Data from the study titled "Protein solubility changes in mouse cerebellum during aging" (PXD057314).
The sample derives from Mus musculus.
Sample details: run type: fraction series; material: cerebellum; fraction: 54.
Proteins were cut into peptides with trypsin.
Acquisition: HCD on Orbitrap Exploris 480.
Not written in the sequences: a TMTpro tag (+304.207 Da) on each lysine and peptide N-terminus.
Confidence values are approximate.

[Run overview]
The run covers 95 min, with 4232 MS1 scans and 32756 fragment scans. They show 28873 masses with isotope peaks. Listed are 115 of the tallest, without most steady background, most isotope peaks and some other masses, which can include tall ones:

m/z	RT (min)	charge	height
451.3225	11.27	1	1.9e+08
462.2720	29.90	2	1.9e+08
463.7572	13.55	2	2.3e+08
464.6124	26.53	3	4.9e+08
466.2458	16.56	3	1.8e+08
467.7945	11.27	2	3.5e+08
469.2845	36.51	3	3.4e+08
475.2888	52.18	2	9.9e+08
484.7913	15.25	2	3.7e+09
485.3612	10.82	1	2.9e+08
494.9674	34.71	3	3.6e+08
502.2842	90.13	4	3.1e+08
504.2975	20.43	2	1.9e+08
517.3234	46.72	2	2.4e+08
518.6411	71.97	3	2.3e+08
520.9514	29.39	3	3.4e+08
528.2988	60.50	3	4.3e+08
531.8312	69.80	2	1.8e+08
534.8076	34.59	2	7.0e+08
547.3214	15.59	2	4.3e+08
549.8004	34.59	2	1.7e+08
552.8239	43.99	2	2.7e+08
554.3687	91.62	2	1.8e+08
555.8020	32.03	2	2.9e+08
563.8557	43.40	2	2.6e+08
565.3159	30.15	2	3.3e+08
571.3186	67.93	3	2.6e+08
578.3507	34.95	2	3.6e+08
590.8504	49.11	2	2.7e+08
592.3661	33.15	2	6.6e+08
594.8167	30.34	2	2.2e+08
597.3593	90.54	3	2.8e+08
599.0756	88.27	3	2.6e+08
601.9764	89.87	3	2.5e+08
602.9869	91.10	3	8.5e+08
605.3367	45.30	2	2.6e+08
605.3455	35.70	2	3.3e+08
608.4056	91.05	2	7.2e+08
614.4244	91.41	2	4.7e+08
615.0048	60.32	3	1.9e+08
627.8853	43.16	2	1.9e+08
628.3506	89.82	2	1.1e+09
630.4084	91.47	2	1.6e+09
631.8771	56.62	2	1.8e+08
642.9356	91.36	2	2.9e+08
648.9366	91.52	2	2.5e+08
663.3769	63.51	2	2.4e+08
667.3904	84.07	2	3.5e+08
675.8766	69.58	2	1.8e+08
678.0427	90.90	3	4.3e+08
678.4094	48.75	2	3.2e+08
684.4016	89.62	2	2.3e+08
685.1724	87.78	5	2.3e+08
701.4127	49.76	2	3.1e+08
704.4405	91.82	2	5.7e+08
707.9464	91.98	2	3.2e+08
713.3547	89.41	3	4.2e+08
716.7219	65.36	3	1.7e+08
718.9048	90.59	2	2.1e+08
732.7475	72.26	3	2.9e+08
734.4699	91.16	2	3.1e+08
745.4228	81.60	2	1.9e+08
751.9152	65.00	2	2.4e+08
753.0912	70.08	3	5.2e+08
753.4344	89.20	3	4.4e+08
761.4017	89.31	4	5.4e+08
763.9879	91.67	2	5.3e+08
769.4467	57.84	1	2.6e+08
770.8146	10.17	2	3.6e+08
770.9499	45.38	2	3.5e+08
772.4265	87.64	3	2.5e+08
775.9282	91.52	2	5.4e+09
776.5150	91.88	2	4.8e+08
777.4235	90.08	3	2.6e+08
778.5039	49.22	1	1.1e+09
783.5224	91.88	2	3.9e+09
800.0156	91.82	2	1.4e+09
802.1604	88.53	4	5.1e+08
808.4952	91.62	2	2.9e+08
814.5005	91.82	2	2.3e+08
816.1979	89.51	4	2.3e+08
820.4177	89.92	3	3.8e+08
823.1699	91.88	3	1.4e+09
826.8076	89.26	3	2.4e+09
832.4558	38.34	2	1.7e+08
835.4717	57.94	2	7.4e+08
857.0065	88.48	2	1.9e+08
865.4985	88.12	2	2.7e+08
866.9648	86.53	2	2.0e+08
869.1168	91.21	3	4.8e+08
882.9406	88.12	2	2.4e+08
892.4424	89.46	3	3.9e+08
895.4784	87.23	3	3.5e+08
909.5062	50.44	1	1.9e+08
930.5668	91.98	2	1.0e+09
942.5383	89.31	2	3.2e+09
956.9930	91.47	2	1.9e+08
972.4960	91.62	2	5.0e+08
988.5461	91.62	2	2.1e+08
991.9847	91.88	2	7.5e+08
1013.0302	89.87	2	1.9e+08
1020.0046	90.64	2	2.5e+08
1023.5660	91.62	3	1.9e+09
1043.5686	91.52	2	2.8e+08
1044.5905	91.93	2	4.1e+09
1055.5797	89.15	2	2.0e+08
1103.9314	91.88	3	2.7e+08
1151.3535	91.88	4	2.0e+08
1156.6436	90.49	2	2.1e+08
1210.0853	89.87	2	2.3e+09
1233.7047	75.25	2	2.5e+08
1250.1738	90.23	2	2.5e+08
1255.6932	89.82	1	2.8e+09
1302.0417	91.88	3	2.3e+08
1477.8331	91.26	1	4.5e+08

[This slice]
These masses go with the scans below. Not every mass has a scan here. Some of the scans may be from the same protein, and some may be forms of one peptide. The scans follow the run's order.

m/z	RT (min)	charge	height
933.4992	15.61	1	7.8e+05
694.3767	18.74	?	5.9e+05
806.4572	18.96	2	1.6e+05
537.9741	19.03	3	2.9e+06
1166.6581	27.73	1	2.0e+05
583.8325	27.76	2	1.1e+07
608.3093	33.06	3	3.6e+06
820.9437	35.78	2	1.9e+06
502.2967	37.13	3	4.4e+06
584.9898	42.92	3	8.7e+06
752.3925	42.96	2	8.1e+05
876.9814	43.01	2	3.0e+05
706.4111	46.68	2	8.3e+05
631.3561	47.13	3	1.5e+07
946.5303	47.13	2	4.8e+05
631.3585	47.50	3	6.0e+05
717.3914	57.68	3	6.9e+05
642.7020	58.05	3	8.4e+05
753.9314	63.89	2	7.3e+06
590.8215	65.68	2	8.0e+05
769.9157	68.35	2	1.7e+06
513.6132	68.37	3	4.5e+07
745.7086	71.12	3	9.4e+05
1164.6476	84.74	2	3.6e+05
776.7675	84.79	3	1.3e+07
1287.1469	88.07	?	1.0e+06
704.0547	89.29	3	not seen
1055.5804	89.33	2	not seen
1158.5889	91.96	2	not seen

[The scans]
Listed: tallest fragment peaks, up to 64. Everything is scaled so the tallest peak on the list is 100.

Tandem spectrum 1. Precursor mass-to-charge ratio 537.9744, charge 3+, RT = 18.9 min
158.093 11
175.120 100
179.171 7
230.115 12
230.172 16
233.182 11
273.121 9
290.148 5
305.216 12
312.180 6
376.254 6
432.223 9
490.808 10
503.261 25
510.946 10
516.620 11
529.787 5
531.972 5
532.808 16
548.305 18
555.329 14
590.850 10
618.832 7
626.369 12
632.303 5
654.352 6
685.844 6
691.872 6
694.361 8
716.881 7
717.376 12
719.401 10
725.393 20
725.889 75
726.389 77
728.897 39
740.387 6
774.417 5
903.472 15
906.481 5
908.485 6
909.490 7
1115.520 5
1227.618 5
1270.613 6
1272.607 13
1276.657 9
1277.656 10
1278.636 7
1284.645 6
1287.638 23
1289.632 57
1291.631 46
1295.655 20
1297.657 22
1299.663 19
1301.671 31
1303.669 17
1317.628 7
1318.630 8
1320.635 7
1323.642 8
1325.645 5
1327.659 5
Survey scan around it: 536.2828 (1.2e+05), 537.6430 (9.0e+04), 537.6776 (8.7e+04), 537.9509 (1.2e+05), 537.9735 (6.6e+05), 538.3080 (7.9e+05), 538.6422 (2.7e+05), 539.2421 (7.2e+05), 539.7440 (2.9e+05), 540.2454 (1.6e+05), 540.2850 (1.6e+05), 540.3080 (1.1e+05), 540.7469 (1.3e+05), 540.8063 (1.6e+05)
Peak identities: 175.120 -> y1 +R, 290.148 -> y2 +D, 432.223 -> y4 +AA, 503.261 -> y5 +A, 632.303 -> y6 +E, 532.808 -> y7++ +K, 618.832 -> y9++ +GD, 376.254 -> b1 +A, 548.305 -> b3 +GD, 490.808 -> b4++ +K, 555.329 -> b5++ +E, 590.850 -> b6++ +A, 626.369 -> b7++ +A, 719.401 -> b9++ +AD, 158.093 -> y1-NH3, 273.121 -> y2-NH3, 531.972 -> precursor-H2O+++, 305.216 -> intact tag
Match: AGDKEAAADR (0.99)

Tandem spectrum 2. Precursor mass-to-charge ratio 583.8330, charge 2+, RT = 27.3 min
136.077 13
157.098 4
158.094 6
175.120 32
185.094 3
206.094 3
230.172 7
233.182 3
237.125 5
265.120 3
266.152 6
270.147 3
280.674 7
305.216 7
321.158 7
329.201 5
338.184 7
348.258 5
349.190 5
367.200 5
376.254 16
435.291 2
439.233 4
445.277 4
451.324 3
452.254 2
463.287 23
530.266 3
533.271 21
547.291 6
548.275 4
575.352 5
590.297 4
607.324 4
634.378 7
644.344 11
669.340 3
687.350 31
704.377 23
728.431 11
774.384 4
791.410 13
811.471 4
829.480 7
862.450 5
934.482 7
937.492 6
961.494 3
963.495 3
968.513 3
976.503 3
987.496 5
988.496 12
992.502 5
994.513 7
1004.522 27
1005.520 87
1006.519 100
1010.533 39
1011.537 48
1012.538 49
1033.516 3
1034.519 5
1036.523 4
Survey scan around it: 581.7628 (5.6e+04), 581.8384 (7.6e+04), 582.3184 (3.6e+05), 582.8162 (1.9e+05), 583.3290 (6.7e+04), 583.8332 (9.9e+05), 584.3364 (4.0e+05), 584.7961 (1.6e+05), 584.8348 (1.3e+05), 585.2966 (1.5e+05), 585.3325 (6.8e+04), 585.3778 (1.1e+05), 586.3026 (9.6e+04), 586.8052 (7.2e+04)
Peak identities: 175.120 -> y1 +R, 338.184 -> y2 +Y, 439.233 -> y3 +T, 607.324 -> y5 +PA, 704.377 -> y6 +P, 791.410 -> y7 +S, 376.254 -> b1 +A, 463.287 -> b2 +S, 728.431 -> b5 +PPA, 829.480 -> b6 +T, 158.094 -> y1-NH3, 321.158 -> y2-NH3, 590.297 -> y5-NH3, 687.350 -> y6-NH3, 774.384 -> y7-NH3, 445.277 -> b2-H2O, 811.471 -> b6-H2O, 348.258 -> a1, 435.291 -> a2, 266.152 -> int(PPA), 270.147 -> int(PAT), 367.200 -> int(PPAT), 530.266 -> int(PPATY), 136.077 -> imm Y, 305.216 -> intact tag
Match: ASPPATYR (0.99)

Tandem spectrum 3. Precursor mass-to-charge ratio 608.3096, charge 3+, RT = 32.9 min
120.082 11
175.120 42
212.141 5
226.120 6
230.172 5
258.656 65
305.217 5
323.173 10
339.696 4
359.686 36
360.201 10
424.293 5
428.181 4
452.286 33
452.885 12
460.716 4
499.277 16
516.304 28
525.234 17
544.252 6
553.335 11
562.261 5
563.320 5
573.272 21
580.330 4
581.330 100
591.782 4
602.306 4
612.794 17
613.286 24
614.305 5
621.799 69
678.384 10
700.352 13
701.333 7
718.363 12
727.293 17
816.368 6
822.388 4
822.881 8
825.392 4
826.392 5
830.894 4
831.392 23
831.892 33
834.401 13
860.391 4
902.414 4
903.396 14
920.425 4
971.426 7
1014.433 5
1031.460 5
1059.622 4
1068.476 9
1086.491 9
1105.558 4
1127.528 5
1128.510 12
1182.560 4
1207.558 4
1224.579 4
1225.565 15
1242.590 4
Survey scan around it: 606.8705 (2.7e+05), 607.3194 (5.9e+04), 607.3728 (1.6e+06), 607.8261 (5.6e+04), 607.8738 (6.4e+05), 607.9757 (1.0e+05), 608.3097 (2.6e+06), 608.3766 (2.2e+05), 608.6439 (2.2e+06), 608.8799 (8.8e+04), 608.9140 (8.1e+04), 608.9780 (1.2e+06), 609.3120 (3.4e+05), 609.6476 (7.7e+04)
Peak identities: 175.120 -> y1 +R, 516.304 -> y4 +GQR, 258.656 -> y4++, 718.363 -> y6 +SD, 359.686 -> y6++, 920.425 -> y8 +SD, 460.716 -> y8++, 573.272 -> y10++ +PQ, 1242.590 -> y11 +P, 621.799 -> y11++, 452.286 -> b1 +F, 581.330 -> b2 +E, 678.384 -> b3 +P, 1105.558 -> b7, 499.277 -> y4-NH3, 614.305 -> y5-NH3, 700.352 -> y6-H2O, 701.333 -> y6-NH3, 816.368 -> y7-NH3, 902.414 -> y8-H2O, 903.396 -> y8-NH3, 1031.460 -> y9-NH3, 1127.528 -> y10-H2O, 1128.510 -> y10-NH3, 1224.579 -> y11-H2O, 1225.565 -> y11-NH3, 612.794 -> y11-H2O++, 613.286 -> y11-NH3++, 563.320 -> b2-H2O, 424.293 -> a1, 553.335 -> a2, 602.306 -> precursor-H2O+++, 226.120 -> int(PQ), 323.173 -> int(PPQ), 428.181 -> int(PQSD), 525.234 -> int(PPQSD), 120.082 -> imm F, 305.217 -> intact tag
Match: FEPPQSDSDGQRR (0.99)

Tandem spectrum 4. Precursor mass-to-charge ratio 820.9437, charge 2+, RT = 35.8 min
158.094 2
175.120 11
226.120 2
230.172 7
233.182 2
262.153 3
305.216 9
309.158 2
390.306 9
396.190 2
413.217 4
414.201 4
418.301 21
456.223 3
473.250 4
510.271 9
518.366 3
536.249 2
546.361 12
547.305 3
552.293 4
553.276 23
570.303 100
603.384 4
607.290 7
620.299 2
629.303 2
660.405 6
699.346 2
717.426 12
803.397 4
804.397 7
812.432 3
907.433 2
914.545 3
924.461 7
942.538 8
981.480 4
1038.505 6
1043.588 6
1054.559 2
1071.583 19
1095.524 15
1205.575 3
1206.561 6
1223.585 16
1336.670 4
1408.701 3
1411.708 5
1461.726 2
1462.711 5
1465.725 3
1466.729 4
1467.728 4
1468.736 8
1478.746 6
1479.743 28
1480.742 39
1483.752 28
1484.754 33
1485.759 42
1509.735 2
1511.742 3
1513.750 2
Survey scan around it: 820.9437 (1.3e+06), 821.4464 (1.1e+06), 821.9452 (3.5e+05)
Peak identities: 175.120 -> y1 +R, 262.153 -> y2 +S, 473.250 -> y4 +PN, 570.303 -> y5 +P, 699.346 -> y6 +E, 924.461 -> y8 +PQ, 981.480 -> y9 +G, 1038.505 -> y10 +G, 1095.524 -> y11 +G, 1223.585 -> y12 +Q, 418.301 -> b1 +L, 546.361 -> b2 +Q, 603.384 -> b3 +G, 660.405 -> b4 +G, 717.426 -> b5 +G, 942.538 -> b7 +PQ, 1071.583 -> b8 +E, 158.094 -> y1-NH3, 456.223 -> y4-NH3, 552.293 -> y5-H2O, 553.276 -> y5-NH3, 907.433 -> y8-NH3, 1205.575 -> y12-H2O, 1206.561 -> y12-NH3, 1054.559 -> b8-NH3, 390.306 -> a1, 518.366 -> a2, 914.545 -> a7, 1043.588 -> a8, 812.432 -> precursor-NH3++, 226.120 -> int(PQ), 309.158 -> int(PPN), 396.190 -> int(PPNS), 305.216 -> intact tag
Match: LQGGGPQEPPNSR (0.99)

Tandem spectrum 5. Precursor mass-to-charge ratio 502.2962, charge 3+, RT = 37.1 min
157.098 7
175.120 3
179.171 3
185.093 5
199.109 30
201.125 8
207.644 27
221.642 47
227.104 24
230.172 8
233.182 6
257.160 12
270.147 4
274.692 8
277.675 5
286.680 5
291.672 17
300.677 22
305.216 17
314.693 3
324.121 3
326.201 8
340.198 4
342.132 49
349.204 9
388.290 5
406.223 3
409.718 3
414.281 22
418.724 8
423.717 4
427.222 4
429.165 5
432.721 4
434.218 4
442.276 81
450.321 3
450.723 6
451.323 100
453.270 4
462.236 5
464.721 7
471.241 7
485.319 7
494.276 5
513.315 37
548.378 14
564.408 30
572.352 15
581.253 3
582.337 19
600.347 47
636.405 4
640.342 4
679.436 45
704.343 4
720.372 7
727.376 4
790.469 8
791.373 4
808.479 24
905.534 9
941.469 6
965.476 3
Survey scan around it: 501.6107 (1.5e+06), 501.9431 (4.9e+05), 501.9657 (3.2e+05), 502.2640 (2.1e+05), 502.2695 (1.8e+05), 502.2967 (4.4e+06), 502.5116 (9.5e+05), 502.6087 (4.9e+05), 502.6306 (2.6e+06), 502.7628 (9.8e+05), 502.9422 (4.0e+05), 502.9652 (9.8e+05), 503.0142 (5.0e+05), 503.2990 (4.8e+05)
Peak identities: 451.323 -> y1 +K, 564.408 -> y2 +I, 679.436 -> y3 +D, 808.479 -> y4 +E, 905.534 -> y5 +P, 453.270 -> y5++, 442.276 -> b1 +H, 221.642 -> b1++, 513.315 -> b2 +A, 257.160 -> b2++, 600.347 -> b3 +S, 300.677 -> b3++, 349.204 -> b4++ +P, 941.469 -> b6 +ED, 471.241 -> b6++, 790.469 -> y4-H2O, 582.337 -> b3-H2O, 291.672 -> b3-H2O++, 340.198 -> b4-H2O++, 462.236 -> b6-H2O++, 414.281 -> a1, 485.319 -> a2, 572.352 -> a3, 157.098 -> int(SP-CO), 185.093 -> int(SP), 199.109 -> int(PE-CO), 227.104 -> int(PE), 324.121 -> int(PED-H2O), 342.132 -> int(PED), 429.165 -> int(SPED), 305.216 -> intact tag
Match: HASPEDIK (0.99)

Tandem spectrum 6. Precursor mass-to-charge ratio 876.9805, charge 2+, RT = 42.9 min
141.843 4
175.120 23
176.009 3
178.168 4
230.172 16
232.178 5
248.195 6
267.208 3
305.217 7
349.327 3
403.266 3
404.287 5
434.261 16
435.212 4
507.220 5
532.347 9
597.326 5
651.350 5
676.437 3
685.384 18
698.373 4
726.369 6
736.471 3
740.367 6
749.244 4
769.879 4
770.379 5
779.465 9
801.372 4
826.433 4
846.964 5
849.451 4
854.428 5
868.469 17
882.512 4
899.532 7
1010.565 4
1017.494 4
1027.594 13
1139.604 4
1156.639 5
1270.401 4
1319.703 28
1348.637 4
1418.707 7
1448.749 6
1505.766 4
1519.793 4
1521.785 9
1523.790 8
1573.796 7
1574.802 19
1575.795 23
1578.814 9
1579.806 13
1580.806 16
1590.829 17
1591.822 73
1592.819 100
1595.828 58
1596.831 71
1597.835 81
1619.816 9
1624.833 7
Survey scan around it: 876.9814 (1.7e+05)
Peak identities: 175.120 -> y1 +R, 736.471 -> y3 +KE, 899.532 -> y4 +Y, 1027.594 -> y5 +Q, 1156.639 -> y6 +E, 1319.703 -> y7 +Y, 434.261 -> b1 +E, 597.326 -> b2 +Y, 726.369 -> b3 +E, 854.428 -> b4 +Q, 1017.494 -> b5 +Y, 882.512 -> y4-NH3, 1010.565 -> y5-NH3, 1139.604 -> y6-NH3, 651.350 -> y7-H2O++, 698.373 -> a3, 826.433 -> a4, 868.469 -> precursor-NH3++, 305.217 -> intact tag
Match: EYEQYKER (0.99)

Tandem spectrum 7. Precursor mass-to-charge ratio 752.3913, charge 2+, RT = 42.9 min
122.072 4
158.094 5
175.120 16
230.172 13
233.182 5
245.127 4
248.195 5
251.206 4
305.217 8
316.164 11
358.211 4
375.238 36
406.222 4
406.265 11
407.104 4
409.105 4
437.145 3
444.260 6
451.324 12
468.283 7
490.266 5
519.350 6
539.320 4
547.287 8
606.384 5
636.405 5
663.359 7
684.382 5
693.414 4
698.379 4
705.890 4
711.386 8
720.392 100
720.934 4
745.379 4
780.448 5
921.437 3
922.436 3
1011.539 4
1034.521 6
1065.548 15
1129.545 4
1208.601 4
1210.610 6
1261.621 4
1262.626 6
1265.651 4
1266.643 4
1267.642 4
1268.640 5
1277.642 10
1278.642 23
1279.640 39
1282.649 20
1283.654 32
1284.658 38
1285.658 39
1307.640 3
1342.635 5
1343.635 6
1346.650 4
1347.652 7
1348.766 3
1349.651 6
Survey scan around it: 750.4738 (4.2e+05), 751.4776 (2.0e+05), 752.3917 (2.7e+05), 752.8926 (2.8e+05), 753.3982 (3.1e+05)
Peak identities: 175.120 -> y1 +R, 375.238 -> y3 +LS, 490.266 -> y4 +D, 406.265 -> b1 +T, 519.350 -> b2 +L, 606.384 -> b3 +S, 693.414 -> b4 +S, 780.448 -> b5 +S, 1129.545 -> b8 +SM[Oxidation]D, 158.094 -> y1-NH3, 245.127 -> y2-NH3, 358.211 -> y3-NH3, 921.437 -> y9-CH4SO, 1034.521 -> y10-CH4SO, 1065.548 -> b8-CH4SO, 720.392 -> precursor-CH4SO++, 305.217 -> intact tag, 922.436 -> y9-CH4SO 13C
Match: TLSSSSM[Oxidation]DLSR (0.99)

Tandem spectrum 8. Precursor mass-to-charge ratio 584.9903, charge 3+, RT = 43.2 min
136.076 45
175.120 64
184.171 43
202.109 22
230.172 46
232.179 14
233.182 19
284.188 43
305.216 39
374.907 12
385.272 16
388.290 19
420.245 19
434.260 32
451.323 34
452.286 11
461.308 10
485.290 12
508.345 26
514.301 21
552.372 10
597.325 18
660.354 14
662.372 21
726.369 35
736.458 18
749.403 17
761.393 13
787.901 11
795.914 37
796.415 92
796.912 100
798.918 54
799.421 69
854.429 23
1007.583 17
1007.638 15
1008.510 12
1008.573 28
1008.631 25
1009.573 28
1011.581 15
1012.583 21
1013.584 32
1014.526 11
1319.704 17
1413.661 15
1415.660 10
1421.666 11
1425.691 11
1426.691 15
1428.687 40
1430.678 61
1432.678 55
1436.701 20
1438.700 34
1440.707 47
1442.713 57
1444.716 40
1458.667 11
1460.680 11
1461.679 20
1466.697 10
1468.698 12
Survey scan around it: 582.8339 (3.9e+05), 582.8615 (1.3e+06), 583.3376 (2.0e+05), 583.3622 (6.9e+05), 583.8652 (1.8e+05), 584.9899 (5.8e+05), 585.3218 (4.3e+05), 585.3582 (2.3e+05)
Same neutral mass as scan 6, in a different charge state and at about the same time. The peaks in common include scan 6's b1, b2, b3, b4, y1 and y7.
Peak identities: 175.120 -> y1 +R, 514.301 -> y5++, 1319.704 -> y7 +YE, 660.354 -> y7++, 434.260 -> b1 +E, 597.325 -> b2 +Y, 726.369 -> b3 +E, 854.429 -> b4 +Q, 136.076 -> imm Y, 305.216 -> intact tag
Match: EYEQYKER (0.98)

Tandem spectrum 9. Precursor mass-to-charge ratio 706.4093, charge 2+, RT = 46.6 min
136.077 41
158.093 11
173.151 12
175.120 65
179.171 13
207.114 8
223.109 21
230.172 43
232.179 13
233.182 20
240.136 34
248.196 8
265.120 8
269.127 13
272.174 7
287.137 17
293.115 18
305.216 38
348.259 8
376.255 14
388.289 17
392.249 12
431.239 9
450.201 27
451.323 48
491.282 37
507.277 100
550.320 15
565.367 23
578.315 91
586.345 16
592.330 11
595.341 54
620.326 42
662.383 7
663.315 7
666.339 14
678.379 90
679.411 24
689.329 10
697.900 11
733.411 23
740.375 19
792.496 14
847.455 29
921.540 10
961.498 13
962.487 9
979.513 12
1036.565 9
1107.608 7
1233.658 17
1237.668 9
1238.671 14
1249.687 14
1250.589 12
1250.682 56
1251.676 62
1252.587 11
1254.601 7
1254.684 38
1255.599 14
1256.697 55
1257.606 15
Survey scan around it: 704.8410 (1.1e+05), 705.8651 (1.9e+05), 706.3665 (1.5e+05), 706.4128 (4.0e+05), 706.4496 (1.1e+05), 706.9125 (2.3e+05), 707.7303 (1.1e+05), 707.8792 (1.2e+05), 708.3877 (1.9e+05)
Peak identities: 451.323 -> y1 +K, 565.367 -> y2 +N, 679.411 -> y3 +N, 792.496 -> y4 +L, 921.540 -> y5 +E, 1036.565 -> y6 +D, 376.255 -> b1 +A, 491.282 -> b2 +D, 620.326 -> b3 +E, 733.411 -> b4 +L, 847.455 -> b5 +N, 961.498 -> b6 +N, 662.383 -> y3-NH3, 348.259 -> a1, 592.330 -> a3, 697.900 -> precursor-NH3++, 305.216 -> intact tag
Match: ADELNNK (0.99)

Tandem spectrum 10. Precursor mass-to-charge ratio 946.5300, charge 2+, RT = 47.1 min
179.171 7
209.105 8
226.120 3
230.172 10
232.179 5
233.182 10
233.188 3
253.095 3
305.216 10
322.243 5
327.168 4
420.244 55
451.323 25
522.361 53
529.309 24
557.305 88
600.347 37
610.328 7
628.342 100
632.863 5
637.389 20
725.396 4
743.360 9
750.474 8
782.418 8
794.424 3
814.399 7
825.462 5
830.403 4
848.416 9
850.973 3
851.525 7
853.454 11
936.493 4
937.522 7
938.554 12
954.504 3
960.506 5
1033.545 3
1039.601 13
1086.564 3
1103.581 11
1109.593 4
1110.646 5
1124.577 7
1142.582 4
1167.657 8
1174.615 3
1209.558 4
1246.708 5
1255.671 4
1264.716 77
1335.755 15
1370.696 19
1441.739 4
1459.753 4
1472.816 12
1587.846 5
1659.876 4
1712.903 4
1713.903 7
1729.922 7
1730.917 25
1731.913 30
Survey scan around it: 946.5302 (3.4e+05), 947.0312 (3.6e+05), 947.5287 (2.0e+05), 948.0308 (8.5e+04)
Peak identities: 451.323 -> y1 +K, 522.361 -> y2 +A, 637.389 -> y3 +D, 750.474 -> y4 +L, 851.525 -> y5 +T, 938.554 -> y6 +S, 1039.601 -> y7 +T, 1110.646 -> y8 +A, 1167.657 -> y9 +G, 1264.716 -> y10 +P, 632.863 -> y10++, 1335.755 -> y11 +A, 1472.816 -> y12 +H, 420.244 -> b1 +D, 557.305 -> b2 +H, 628.342 -> b3 +A, 725.396 -> b4 +P, 782.418 -> b5 +G, 853.454 -> b6 +A, 954.504 -> b7 +T, 1142.582 -> b9 +ST, 1255.671 -> b10 +L, 1370.696 -> b11 +D, 1441.739 -> b12 +A, 1246.708 -> y10-H2O, 610.328 -> b3-H2O, 936.493 -> b7-H2O, 1124.577 -> b9-H2O, 529.309 -> a2, 600.347 -> a3, 825.462 -> a6, 937.522 -> precursor-H2O++, 209.105 -> int(HA), 226.120 -> int(APG), 327.168 -> int(PGAT), 305.216 -> intact tag
Match: DHAPGATSTLDAK (0.99)

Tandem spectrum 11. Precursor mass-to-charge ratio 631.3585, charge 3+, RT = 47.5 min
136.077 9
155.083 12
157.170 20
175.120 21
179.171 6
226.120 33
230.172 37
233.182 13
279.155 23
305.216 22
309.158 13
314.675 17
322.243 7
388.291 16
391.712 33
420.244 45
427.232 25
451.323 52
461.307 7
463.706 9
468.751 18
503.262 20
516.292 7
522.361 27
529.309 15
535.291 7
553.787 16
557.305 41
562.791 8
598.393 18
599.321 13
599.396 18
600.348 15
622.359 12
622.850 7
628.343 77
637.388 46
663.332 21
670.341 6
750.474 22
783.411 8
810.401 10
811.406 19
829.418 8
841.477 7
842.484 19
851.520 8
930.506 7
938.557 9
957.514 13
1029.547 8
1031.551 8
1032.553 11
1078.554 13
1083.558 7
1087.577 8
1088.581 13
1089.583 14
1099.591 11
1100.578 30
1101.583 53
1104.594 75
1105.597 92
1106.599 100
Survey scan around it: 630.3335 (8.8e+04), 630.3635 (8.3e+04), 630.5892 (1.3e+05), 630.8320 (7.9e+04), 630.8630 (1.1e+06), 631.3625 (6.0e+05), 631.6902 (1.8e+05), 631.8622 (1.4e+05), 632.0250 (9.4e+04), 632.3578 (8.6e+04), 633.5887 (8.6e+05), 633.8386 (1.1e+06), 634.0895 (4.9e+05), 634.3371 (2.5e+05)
Same neutral mass as scan 10, at another charge and at about the same time. The peaks in common include that scan's b2, b3, y1, y2, y3, y4, y5 and y6.
Peak identities: 451.323 -> y1 +K, 522.361 -> y2 +A, 637.388 -> y3 +D, 750.474 -> y4 +L, 851.520 -> y5 +T, 938.557 -> y6 +S, 420.244 -> b1 +D, 557.305 -> b2 +H, 279.155 -> b2++, 628.343 -> b3 +A, 314.675 -> b3++, 391.712 -> b5++ +PG, 427.232 -> b6++ +A, 468.751 -> b7-H2O++, 562.791 -> b9-H2O++, 529.309 -> a2, 600.348 -> a3, 226.120 -> int(APG), 305.216 -> intact tag
Match: DHAPGATSTLDAK (0.99)

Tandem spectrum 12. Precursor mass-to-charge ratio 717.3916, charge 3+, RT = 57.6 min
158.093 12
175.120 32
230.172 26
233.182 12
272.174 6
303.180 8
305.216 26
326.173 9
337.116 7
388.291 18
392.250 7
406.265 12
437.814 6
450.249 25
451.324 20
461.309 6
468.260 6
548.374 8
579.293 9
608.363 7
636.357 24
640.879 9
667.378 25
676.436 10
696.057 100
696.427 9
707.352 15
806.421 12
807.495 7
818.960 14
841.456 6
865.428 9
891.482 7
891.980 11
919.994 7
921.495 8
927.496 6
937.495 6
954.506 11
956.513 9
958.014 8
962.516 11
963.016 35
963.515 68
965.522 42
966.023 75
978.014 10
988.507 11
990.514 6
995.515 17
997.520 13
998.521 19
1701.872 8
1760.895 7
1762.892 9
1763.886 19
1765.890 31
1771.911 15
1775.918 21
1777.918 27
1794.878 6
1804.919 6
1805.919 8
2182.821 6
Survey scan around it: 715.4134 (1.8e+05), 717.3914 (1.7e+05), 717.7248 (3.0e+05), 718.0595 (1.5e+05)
Peak identities: 175.120 -> y1 +R, 303.180 -> y2 +Q, 450.249 -> y3 +F, 579.293 -> y4 +E, 707.352 -> y5 +Q, 806.421 -> y6 +V, 406.265 -> b1 +T, 636.357 -> b3 +TE, 158.093 -> y1-NH3, 608.363 -> a3, 696.057 -> precursor-CH4SO+++, 305.216 -> intact tag
Match: TTEM[Oxidation]EKVQEFQR (0.99)

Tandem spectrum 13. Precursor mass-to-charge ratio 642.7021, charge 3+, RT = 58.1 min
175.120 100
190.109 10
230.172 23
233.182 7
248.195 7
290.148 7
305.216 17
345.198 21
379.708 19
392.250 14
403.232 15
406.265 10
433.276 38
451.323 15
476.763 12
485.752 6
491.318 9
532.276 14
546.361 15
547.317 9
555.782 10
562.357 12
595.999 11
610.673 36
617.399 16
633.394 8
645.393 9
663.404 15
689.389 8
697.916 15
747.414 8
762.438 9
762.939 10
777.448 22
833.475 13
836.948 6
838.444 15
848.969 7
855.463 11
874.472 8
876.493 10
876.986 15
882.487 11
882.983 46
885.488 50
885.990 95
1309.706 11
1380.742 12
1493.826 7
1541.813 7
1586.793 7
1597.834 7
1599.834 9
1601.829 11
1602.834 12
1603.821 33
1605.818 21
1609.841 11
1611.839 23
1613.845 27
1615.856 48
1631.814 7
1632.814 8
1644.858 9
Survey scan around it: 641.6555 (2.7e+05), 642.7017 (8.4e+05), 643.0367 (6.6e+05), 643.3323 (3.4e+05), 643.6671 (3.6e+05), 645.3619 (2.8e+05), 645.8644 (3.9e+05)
Peak identities: 175.120 -> y1 +R, 290.148 -> y2 +D, 403.232 -> y3 +I, 532.276 -> y4 +E, 547.317 -> y6++ +KE, 1309.706 -> y8 +SE, 1380.742 -> y9 +A, 1493.826 -> y10 +I, 747.414 -> y10++, 433.276 -> b1 +Q, 546.361 -> b2 +I, 617.399 -> b3 +A, 833.475 -> b5 +SE, 633.394 -> b6++ +K, 697.916 -> b7++ +E, 762.438 -> b8++ +E, 876.493 -> b10++ +ID, 305.216 -> intact tag, 762.939 -> b8++ 13C
Match: QIASEKEEIDR (0.99)

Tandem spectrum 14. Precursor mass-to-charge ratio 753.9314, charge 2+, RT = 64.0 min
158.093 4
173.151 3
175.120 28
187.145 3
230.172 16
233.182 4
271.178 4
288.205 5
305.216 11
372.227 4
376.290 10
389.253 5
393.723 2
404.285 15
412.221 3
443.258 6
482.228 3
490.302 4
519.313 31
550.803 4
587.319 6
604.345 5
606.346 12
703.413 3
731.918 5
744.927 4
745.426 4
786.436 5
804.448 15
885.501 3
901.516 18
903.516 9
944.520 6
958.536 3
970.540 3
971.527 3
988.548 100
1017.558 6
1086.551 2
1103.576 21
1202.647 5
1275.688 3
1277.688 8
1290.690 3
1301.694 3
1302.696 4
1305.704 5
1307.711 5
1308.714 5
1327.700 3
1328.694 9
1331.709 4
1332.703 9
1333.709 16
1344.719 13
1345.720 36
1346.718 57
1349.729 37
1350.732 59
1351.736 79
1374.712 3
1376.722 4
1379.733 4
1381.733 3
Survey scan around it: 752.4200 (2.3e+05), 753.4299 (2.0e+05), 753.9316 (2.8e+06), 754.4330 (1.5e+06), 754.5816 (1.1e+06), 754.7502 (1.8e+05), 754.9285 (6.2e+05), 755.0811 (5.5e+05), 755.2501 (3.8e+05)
Peak identities: 175.120 -> y1 +R, 288.205 -> y2 +L, 389.253 -> y3 +T, 490.302 -> y4 +T, 604.345 -> y5 +N, 703.413 -> y6 +V, 901.516 -> y8 +PT, 988.548 -> y9 +S, 1103.576 -> y10 +D, 404.285 -> b1 +V, 519.313 -> b2 +D, 606.346 -> b3 +S, 804.448 -> b5 +PT, 903.516 -> b6 +V, 1017.558 -> b7 +N, 158.093 -> y1-NH3, 271.178 -> y2-NH3, 372.227 -> y3-NH3, 587.319 -> y5-NH3, 970.540 -> y9-H2O, 971.527 -> y9-NH3, 1086.551 -> y10-NH3, 786.436 -> b5-H2O, 885.501 -> b6-H2O, 376.290 -> a1, 744.927 -> precursor-H2O++, 412.221 -> int(PTVN), 305.216 -> intact tag, 745.426 -> precursor-H2O++ 13C
Match: VDSPTVNTTLR (0.99)

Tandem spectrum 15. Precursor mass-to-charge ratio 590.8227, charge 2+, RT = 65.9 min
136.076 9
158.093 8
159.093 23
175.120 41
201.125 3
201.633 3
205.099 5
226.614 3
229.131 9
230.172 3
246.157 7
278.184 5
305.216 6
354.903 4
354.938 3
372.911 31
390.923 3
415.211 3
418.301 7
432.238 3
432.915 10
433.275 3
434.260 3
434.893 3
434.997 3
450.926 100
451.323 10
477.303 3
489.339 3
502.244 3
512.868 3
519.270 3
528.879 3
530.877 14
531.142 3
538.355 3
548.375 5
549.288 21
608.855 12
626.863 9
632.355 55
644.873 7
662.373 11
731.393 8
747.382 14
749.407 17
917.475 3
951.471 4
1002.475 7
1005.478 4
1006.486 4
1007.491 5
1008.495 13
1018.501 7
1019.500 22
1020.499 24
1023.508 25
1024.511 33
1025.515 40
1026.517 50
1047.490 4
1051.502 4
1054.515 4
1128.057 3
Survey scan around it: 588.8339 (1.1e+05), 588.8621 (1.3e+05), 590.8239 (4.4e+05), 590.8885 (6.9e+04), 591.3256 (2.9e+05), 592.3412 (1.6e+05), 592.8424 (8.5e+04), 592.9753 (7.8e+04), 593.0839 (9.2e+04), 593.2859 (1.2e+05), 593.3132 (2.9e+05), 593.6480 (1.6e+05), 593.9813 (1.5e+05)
Peak identities: 175.120 -> y1 +R, 246.157 -> y2 +A, 432.238 -> y3 +W, 519.270 -> y4 +S, 632.355 -> y5 +L, 747.382 -> y6 +D, 434.260 -> b1 +E, 549.288 -> b2 +D, 662.373 -> b3 +L, 749.407 -> b4 +S, 158.093 -> y1-NH3, 229.131 -> y2-NH3, 415.211 -> y3-NH3, 502.244 -> y4-NH3, 731.393 -> b4-H2O, 917.475 -> b5-H2O, 159.093 -> imm W, 305.216 -> intact tag
Match: EDLSWAR (0.99)

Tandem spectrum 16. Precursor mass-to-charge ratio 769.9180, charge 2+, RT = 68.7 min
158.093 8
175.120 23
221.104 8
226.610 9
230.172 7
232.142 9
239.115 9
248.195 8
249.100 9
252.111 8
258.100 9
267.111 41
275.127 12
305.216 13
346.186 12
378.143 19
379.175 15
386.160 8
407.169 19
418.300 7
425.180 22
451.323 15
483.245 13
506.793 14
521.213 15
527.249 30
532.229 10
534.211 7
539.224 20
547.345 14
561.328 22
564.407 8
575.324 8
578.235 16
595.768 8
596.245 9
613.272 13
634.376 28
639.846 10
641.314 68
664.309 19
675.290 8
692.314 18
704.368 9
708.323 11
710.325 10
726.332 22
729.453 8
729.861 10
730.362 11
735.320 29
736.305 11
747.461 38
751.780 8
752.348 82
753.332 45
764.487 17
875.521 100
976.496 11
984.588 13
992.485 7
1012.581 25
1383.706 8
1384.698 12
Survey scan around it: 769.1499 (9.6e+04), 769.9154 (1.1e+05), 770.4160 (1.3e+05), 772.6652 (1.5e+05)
Peak identities: 527.249 -> y4, 664.309 -> y5 +H, 992.485 -> y8 +SLQ, 418.300 -> b1 +L, 547.345 -> b2 +E, 634.376 -> b3 +S, 747.461 -> b4 +L, 875.521 -> b5 +Q, 1012.581 -> b6 +H, 506.793 -> b6++, 575.324 -> b7++ +H, 639.846 -> b8++ +E, 704.368 -> b9++ +E, 729.453 -> b4-H2O, 984.588 -> a6, 532.229 -> int(QHHE), 305.216 -> intact tag
Match: LESLQHHEEL (0.99)

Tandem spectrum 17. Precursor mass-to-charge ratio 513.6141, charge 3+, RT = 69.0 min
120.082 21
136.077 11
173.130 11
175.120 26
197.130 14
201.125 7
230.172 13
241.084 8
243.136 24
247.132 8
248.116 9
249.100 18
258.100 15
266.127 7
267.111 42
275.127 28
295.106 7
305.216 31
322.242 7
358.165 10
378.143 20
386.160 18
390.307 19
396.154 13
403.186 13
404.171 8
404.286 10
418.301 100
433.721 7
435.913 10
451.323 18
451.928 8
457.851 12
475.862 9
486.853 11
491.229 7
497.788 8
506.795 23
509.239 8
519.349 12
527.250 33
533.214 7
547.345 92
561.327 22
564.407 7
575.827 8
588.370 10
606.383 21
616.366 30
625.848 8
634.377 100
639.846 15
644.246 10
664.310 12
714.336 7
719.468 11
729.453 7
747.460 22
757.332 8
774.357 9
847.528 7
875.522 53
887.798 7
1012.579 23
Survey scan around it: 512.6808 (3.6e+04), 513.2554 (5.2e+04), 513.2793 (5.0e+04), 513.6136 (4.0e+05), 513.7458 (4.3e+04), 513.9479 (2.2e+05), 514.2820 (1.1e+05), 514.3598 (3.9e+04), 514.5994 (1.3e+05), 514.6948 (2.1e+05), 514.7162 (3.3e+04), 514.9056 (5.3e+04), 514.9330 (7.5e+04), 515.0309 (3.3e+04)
Same neutral mass as scan 16, in a different charge state and at about the same time. Shared peaks include scan 16's b3, b4, b5, b6, b6++, b8++, y4 and y5.
Peak identities: 527.250 -> y4, 664.310 -> y5 +H, 418.301 -> b1 +L, 547.345 -> b2 +E, 634.377 -> b3 +S, 747.460 -> b4 +L, 875.522 -> b5 +Q, 1012.579 -> b6 +H, 506.795 -> b6++, 639.846 -> b8++ +HE, 243.136 -> y2-H2O, 509.239 -> y4-H2O, 774.357 -> y6-H2O, 616.366 -> b3-H2O, 729.453 -> b4-H2O, 497.788 -> b6-H2O++, 390.307 -> a1, 519.349 -> a2, 606.383 -> a3, 719.468 -> a4, 847.528 -> a5, 173.130 -> int(SL-CO), 201.125 -> int(SL), 247.132 -> int(HH-CO), 249.100 -> int(HE-H2O), 266.127 -> int(QH), 267.111 -> int(HE), 275.127 -> int(HH), 378.143 -> int(HEE-H2O), 386.160 -> int(HHE-H2O), 396.154 -> int(HEE), 403.186 -> int(QHH), 404.171 -> int(HHE), 533.214 -> int(HHEE), 305.216 -> intact tag
Match: LESLQHHEEL (0.99)

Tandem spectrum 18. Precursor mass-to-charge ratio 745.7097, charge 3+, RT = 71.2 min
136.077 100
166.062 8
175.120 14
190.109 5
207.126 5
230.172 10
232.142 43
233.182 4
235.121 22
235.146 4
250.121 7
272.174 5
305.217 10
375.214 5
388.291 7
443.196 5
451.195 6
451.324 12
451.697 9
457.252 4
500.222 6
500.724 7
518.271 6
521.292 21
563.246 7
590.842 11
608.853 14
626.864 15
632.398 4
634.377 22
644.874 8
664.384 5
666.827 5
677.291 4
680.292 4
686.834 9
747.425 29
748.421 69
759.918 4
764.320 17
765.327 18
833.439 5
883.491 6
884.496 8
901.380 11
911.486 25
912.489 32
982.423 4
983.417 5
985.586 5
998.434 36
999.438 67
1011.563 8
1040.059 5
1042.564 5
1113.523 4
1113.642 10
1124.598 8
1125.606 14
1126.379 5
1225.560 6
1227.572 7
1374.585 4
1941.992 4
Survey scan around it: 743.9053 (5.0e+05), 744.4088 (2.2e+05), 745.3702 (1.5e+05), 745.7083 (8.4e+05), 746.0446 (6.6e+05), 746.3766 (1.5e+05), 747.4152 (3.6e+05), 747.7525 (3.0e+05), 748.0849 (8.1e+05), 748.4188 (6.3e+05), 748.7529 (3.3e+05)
Peak identities: 175.120 -> y1 +R, 232.142 -> y2 +G, 563.246 -> y5 +SED, 677.291 -> y6 +N, 764.320 -> y7 +S, 901.380 -> y8 +H, 451.195 -> y8++, 998.434 -> y9 +P, 1225.560 -> y11 +NI, 521.292 -> b2 +SE, 634.377 -> b3 +L, 748.421 -> b4 +N, 911.486 -> b5 +Y, 1124.598 -> b7 +VN, 883.491 -> a5, 207.126 -> int(PH-CO), 235.121 -> int(PH), 136.077 -> imm Y, 305.217 -> intact tag
Match: SELNYVNIPHSNSEDGR (0.99)

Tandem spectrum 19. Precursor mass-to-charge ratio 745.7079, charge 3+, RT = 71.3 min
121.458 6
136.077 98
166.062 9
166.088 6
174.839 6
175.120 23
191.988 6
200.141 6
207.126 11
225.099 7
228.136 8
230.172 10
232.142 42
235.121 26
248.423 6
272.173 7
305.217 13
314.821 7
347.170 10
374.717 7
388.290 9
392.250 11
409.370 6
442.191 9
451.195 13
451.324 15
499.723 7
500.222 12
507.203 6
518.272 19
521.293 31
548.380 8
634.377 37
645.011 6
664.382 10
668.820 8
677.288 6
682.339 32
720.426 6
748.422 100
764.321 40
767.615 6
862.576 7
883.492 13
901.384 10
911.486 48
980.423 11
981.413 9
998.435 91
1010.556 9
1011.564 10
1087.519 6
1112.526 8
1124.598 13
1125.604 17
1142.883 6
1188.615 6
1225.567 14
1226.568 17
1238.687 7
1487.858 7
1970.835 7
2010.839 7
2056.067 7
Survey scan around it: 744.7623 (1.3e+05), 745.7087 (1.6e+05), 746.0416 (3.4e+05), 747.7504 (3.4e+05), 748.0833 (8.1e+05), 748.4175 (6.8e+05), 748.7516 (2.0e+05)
Same precursor as scan 18 and at about the same time. Recurring here: that scan's y1, y2, y6, y7, y8, y8++, y9 and y11.
Peak identities: 175.120 -> y1 +R, 232.142 -> y2 +G, 347.170 -> y3 +D, 677.288 -> y6 +NSE, 764.321 -> y7 +S, 901.384 -> y8 +H, 451.195 -> y8++, 998.435 -> y9 +P, 499.723 -> y9++, 1225.567 -> y11 +NI, 392.250 -> b1 +S, 521.293 -> b2 +E, 634.377 -> b3 +L, 748.422 -> b4 +N, 911.486 -> b5 +Y, 1010.556 -> b6 +V, 1124.598 -> b7 +N, 442.191 -> y8-H2O++, 980.423 -> y9-H2O, 981.413 -> y9-NH3, 720.426 -> a4, 883.492 -> a5, 200.141 -> int(LN-CO), 207.126 -> int(PH-CO), 225.099 -> int(HS), 228.136 -> int(LN), 235.121 -> int(PH), 136.077 -> imm Y, 305.217 -> intact tag, 1011.564 -> b6 13C, 1125.604 -> b7 13C, 1226.568 -> y11 13C
Match: SELNYVNIPHSNSEDGR (0.99)

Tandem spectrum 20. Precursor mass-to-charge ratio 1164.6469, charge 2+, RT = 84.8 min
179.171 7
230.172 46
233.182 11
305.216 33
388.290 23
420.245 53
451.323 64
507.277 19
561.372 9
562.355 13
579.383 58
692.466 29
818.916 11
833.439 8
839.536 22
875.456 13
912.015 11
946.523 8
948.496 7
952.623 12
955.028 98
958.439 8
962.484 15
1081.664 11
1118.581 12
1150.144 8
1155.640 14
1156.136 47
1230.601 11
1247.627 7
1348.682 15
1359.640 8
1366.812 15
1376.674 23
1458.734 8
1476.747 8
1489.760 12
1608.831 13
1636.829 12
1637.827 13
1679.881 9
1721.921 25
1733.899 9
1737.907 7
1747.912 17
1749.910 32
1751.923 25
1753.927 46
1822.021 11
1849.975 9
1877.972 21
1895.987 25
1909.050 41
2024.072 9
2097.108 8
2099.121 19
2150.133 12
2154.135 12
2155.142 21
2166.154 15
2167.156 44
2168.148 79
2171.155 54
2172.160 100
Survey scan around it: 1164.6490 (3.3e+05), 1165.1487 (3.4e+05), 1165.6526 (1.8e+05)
Peak identities: 451.323 -> y1 +K, 579.383 -> y2 +Q, 692.466 -> y3 +I, 839.536 -> y4 +F, 952.623 -> y5 +L, 1081.664 -> y6 +E, 1366.812 -> y8 +RE, 1822.021 -> y12, 1909.050 -> y13 +S, 955.028 -> y13++, 420.245 -> b1 +D, 507.277 -> b2 +S, 833.439 -> b5 +PTQ, 962.484 -> b6 +E, 1118.581 -> b7 +R, 1247.627 -> b8 +E, 1376.674 -> b9 +E, 1489.760 -> b10 +L, 1636.829 -> b11 +F, 818.916 -> b11++, 1749.910 -> b12 +I, 875.456 -> b12++, 1877.972 -> b13 +Q, 561.372 -> y2-H2O, 562.355 -> y2-NH3, 946.523 -> y13-NH3++, 1230.601 -> b8-NH3, 1359.640 -> b9-NH3, 1348.682 -> a9, 1608.831 -> a11, 1721.921 -> a12, 1849.975 -> a13, 1155.640 -> precursor-H2O++, 1156.136 -> precursor-NH3++, 305.216 -> intact tag, 1637.827 -> b11 13C
Match: DSPTQEREELFIQK (0.99)

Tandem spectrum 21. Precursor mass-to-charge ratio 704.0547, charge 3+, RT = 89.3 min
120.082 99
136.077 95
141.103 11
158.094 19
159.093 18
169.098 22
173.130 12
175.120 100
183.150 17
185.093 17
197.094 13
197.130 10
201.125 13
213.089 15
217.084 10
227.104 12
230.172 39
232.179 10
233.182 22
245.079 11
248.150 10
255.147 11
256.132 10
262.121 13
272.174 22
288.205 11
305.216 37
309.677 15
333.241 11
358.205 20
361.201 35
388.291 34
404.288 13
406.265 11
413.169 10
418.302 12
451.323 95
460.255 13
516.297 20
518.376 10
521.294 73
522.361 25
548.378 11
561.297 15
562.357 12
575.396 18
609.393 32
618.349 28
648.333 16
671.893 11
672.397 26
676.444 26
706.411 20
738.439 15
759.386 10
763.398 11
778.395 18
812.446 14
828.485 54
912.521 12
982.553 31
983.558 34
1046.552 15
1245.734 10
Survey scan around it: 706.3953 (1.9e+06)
Peak identities: 451.323 -> y1 +K, 522.361 -> y2 +A, 609.393 -> y3 +S, 738.439 -> y4 +E, 406.265 -> b1 +T, 521.294 -> b2 +D, 618.349 -> b3 +P, 828.485 -> b5 +PI, 305.216 -> intact tag
Match: TDPPIIEGNMESAK (0.99)

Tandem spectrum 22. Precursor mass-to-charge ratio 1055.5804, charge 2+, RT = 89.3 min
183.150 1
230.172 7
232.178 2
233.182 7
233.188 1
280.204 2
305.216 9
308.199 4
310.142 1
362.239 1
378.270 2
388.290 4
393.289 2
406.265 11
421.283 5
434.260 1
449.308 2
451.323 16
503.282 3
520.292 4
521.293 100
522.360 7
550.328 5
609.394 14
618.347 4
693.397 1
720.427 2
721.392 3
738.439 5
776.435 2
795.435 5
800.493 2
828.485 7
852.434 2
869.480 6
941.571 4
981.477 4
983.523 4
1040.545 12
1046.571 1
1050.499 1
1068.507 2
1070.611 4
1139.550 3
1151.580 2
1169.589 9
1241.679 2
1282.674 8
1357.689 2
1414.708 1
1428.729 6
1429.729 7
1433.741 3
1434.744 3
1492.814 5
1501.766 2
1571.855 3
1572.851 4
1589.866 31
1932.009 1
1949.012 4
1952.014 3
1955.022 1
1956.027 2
The same neutral mass as scan 21, in a different charge state and at about the same time. Shared peaks include scan 21's b1, b2, b3, b5, y1, y2, y3 and y4.
Peak identities: 451.323 -> y1 +K, 522.360 -> y2 +A, 609.394 -> y3 +S, 738.439 -> y4 +E, 869.480 -> y5 +M, 983.523 -> y6 +N, 1040.545 -> y7 +G, 1169.589 -> y8 +E, 1282.674 -> y9 +I, 1492.814 -> y11 +PI, 1589.866 -> y12 +P, 795.435 -> y12++, 406.265 -> b1 +T, 521.293 -> b2 +D, 618.347 -> b3 +P, 828.485 -> b5 +PI, 941.571 -> b6 +I, 1070.611 -> b7 +E, 1241.679 -> b9 +GN, 1501.766 -> b11 +ME, 720.427 -> y4-H2O, 1151.580 -> y8-H2O, 1571.855 -> y12-H2O, 1572.851 -> y12-NH3, 503.282 -> b2-H2O, 378.270 -> a1, 800.493 -> a5, 1046.571 -> precursor-H2O++, 308.199 -> int(PPI), 310.142 -> int(DPP), 421.283 -> int(PPII), 550.328 -> int(PPIIE), 305.216 -> intact tag
Match: TDPPIIEGNMESAK (0.99)

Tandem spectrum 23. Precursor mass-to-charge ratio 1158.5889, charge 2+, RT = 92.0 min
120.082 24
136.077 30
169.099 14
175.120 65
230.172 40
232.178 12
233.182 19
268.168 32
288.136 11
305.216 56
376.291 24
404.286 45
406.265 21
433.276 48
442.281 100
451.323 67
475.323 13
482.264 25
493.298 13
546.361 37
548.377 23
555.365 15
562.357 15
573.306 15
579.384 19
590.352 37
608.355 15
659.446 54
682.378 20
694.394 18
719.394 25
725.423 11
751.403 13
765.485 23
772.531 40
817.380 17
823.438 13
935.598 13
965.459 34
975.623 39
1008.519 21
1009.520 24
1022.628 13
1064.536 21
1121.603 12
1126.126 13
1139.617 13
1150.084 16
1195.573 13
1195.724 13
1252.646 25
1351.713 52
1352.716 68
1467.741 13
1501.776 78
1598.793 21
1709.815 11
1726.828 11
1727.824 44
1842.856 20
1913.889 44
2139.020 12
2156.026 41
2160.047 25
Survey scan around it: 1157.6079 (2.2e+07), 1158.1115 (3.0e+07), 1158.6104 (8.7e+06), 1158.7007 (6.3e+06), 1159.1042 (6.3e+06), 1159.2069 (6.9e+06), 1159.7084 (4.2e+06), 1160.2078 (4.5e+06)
Peak identities: 175.120 -> y1 +R, 694.394 -> y6, 823.438 -> y7 +E, 1008.519 -> y9 +GQ, 1121.603 -> y10 +L, 1252.646 -> y11 +M, 1351.713 -> y12 +V, 1726.828 -> y15 +EMD, 404.286 -> b1 +V, 475.323 -> b2 +A, 590.352 -> b3 +D, 719.394 -> b4 +E, 965.459 -> b6 +MD, 1064.536 -> b7 +V, 1195.573 -> b8 +M, 1709.815 -> y15-NH3, 376.291 -> a1, 562.357 -> a3, 1150.084 -> precursor-NH3++, 136.077 -> imm Y, 305.216 -> intact tag, 1009.520 -> y9 13C, 1352.716 -> y12 13C
Match: VADEMDVMLGQEVGYSIR (0.99)

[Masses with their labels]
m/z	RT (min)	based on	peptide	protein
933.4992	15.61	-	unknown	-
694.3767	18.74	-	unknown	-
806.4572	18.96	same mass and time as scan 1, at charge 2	AGDKEAAADR	Cntn2
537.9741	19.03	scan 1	AGDKEAAADR	Cntn2
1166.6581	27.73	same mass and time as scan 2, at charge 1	ASPPATYR	Cntn2
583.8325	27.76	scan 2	ASPPATYR	Cntn2
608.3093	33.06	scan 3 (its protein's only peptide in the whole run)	FEPPQSDSDGQRR	U2surp (rests on one peptide)
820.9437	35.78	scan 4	LQGGGPQEPPNSR	Klc2
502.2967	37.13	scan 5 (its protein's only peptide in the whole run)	HASPEDIK	Dnajb6 (rests on one peptide)
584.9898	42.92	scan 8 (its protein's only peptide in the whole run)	EYEQYKER	Stambp (rests on one peptide)
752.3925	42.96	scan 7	TLSSSSM[Oxidation]DLSR	Klc2
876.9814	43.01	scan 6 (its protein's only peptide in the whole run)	EYEQYKER	Stambp (rests on one peptide)
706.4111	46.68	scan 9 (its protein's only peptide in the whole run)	ADELNNK	Cwc27 (rests on one peptide)
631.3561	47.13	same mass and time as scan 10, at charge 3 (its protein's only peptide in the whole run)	DHAPGATSTLDAK	Gprin3 (rests on one peptide)
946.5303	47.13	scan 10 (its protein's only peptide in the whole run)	DHAPGATSTLDAK	Gprin3 (rests on one peptide)
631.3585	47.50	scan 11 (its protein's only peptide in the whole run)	DHAPGATSTLDAK	Gprin3 (rests on one peptide)
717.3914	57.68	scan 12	TTEM[Oxidation]EKVQEFQR	Ralbp1
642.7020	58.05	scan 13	QIASEKEEIDR	Ralbp1
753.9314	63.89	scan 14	VDSPTVNTTLR	Klc2
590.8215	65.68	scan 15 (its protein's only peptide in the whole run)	EDLSWAR	Ttc33 (rests on one peptide)
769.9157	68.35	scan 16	LESLQHHEEL	Pfkp
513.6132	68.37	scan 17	LESLQHHEEL	Pfkp
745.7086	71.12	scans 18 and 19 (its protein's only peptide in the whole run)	SELNYVNIPHSNSEDGR	Shprh (rests on one peptide)
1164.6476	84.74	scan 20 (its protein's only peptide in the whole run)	DSPTQEREELFIQK	Ppp2r5d (rests on one peptide)
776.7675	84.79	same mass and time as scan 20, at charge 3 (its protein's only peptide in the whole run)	DSPTQEREELFIQK	Ppp2r5d (rests on one peptide)
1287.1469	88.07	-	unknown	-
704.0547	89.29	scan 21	TDPPIIEGNMESAK	Cntn1
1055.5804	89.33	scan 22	TDPPIIEGNMESAK	Cntn1
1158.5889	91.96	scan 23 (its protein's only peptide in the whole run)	VADEMDVMLGQEVGYSIR	Dhx15 (rests on one peptide)

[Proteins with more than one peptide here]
- Scans 1 and 2: 2 peptides of Contactin-2 (Cntn2, Q61330). These scans cover residues 67-74 and 856-865 of its 1040 residues.
- Scans 4, 7 and 14: 3 peptides of Kinesin light chain (Klc2, Q91YS4). These scans cover residues 443-453, 561-573 and 603-613 of its 619 residues.
- Scans 12 and 13: 2 peptides of RalA-binding protein 1 (Ralbp1, Q62172). These scans cover residues 294-305 and 506-516 of its 648 residues.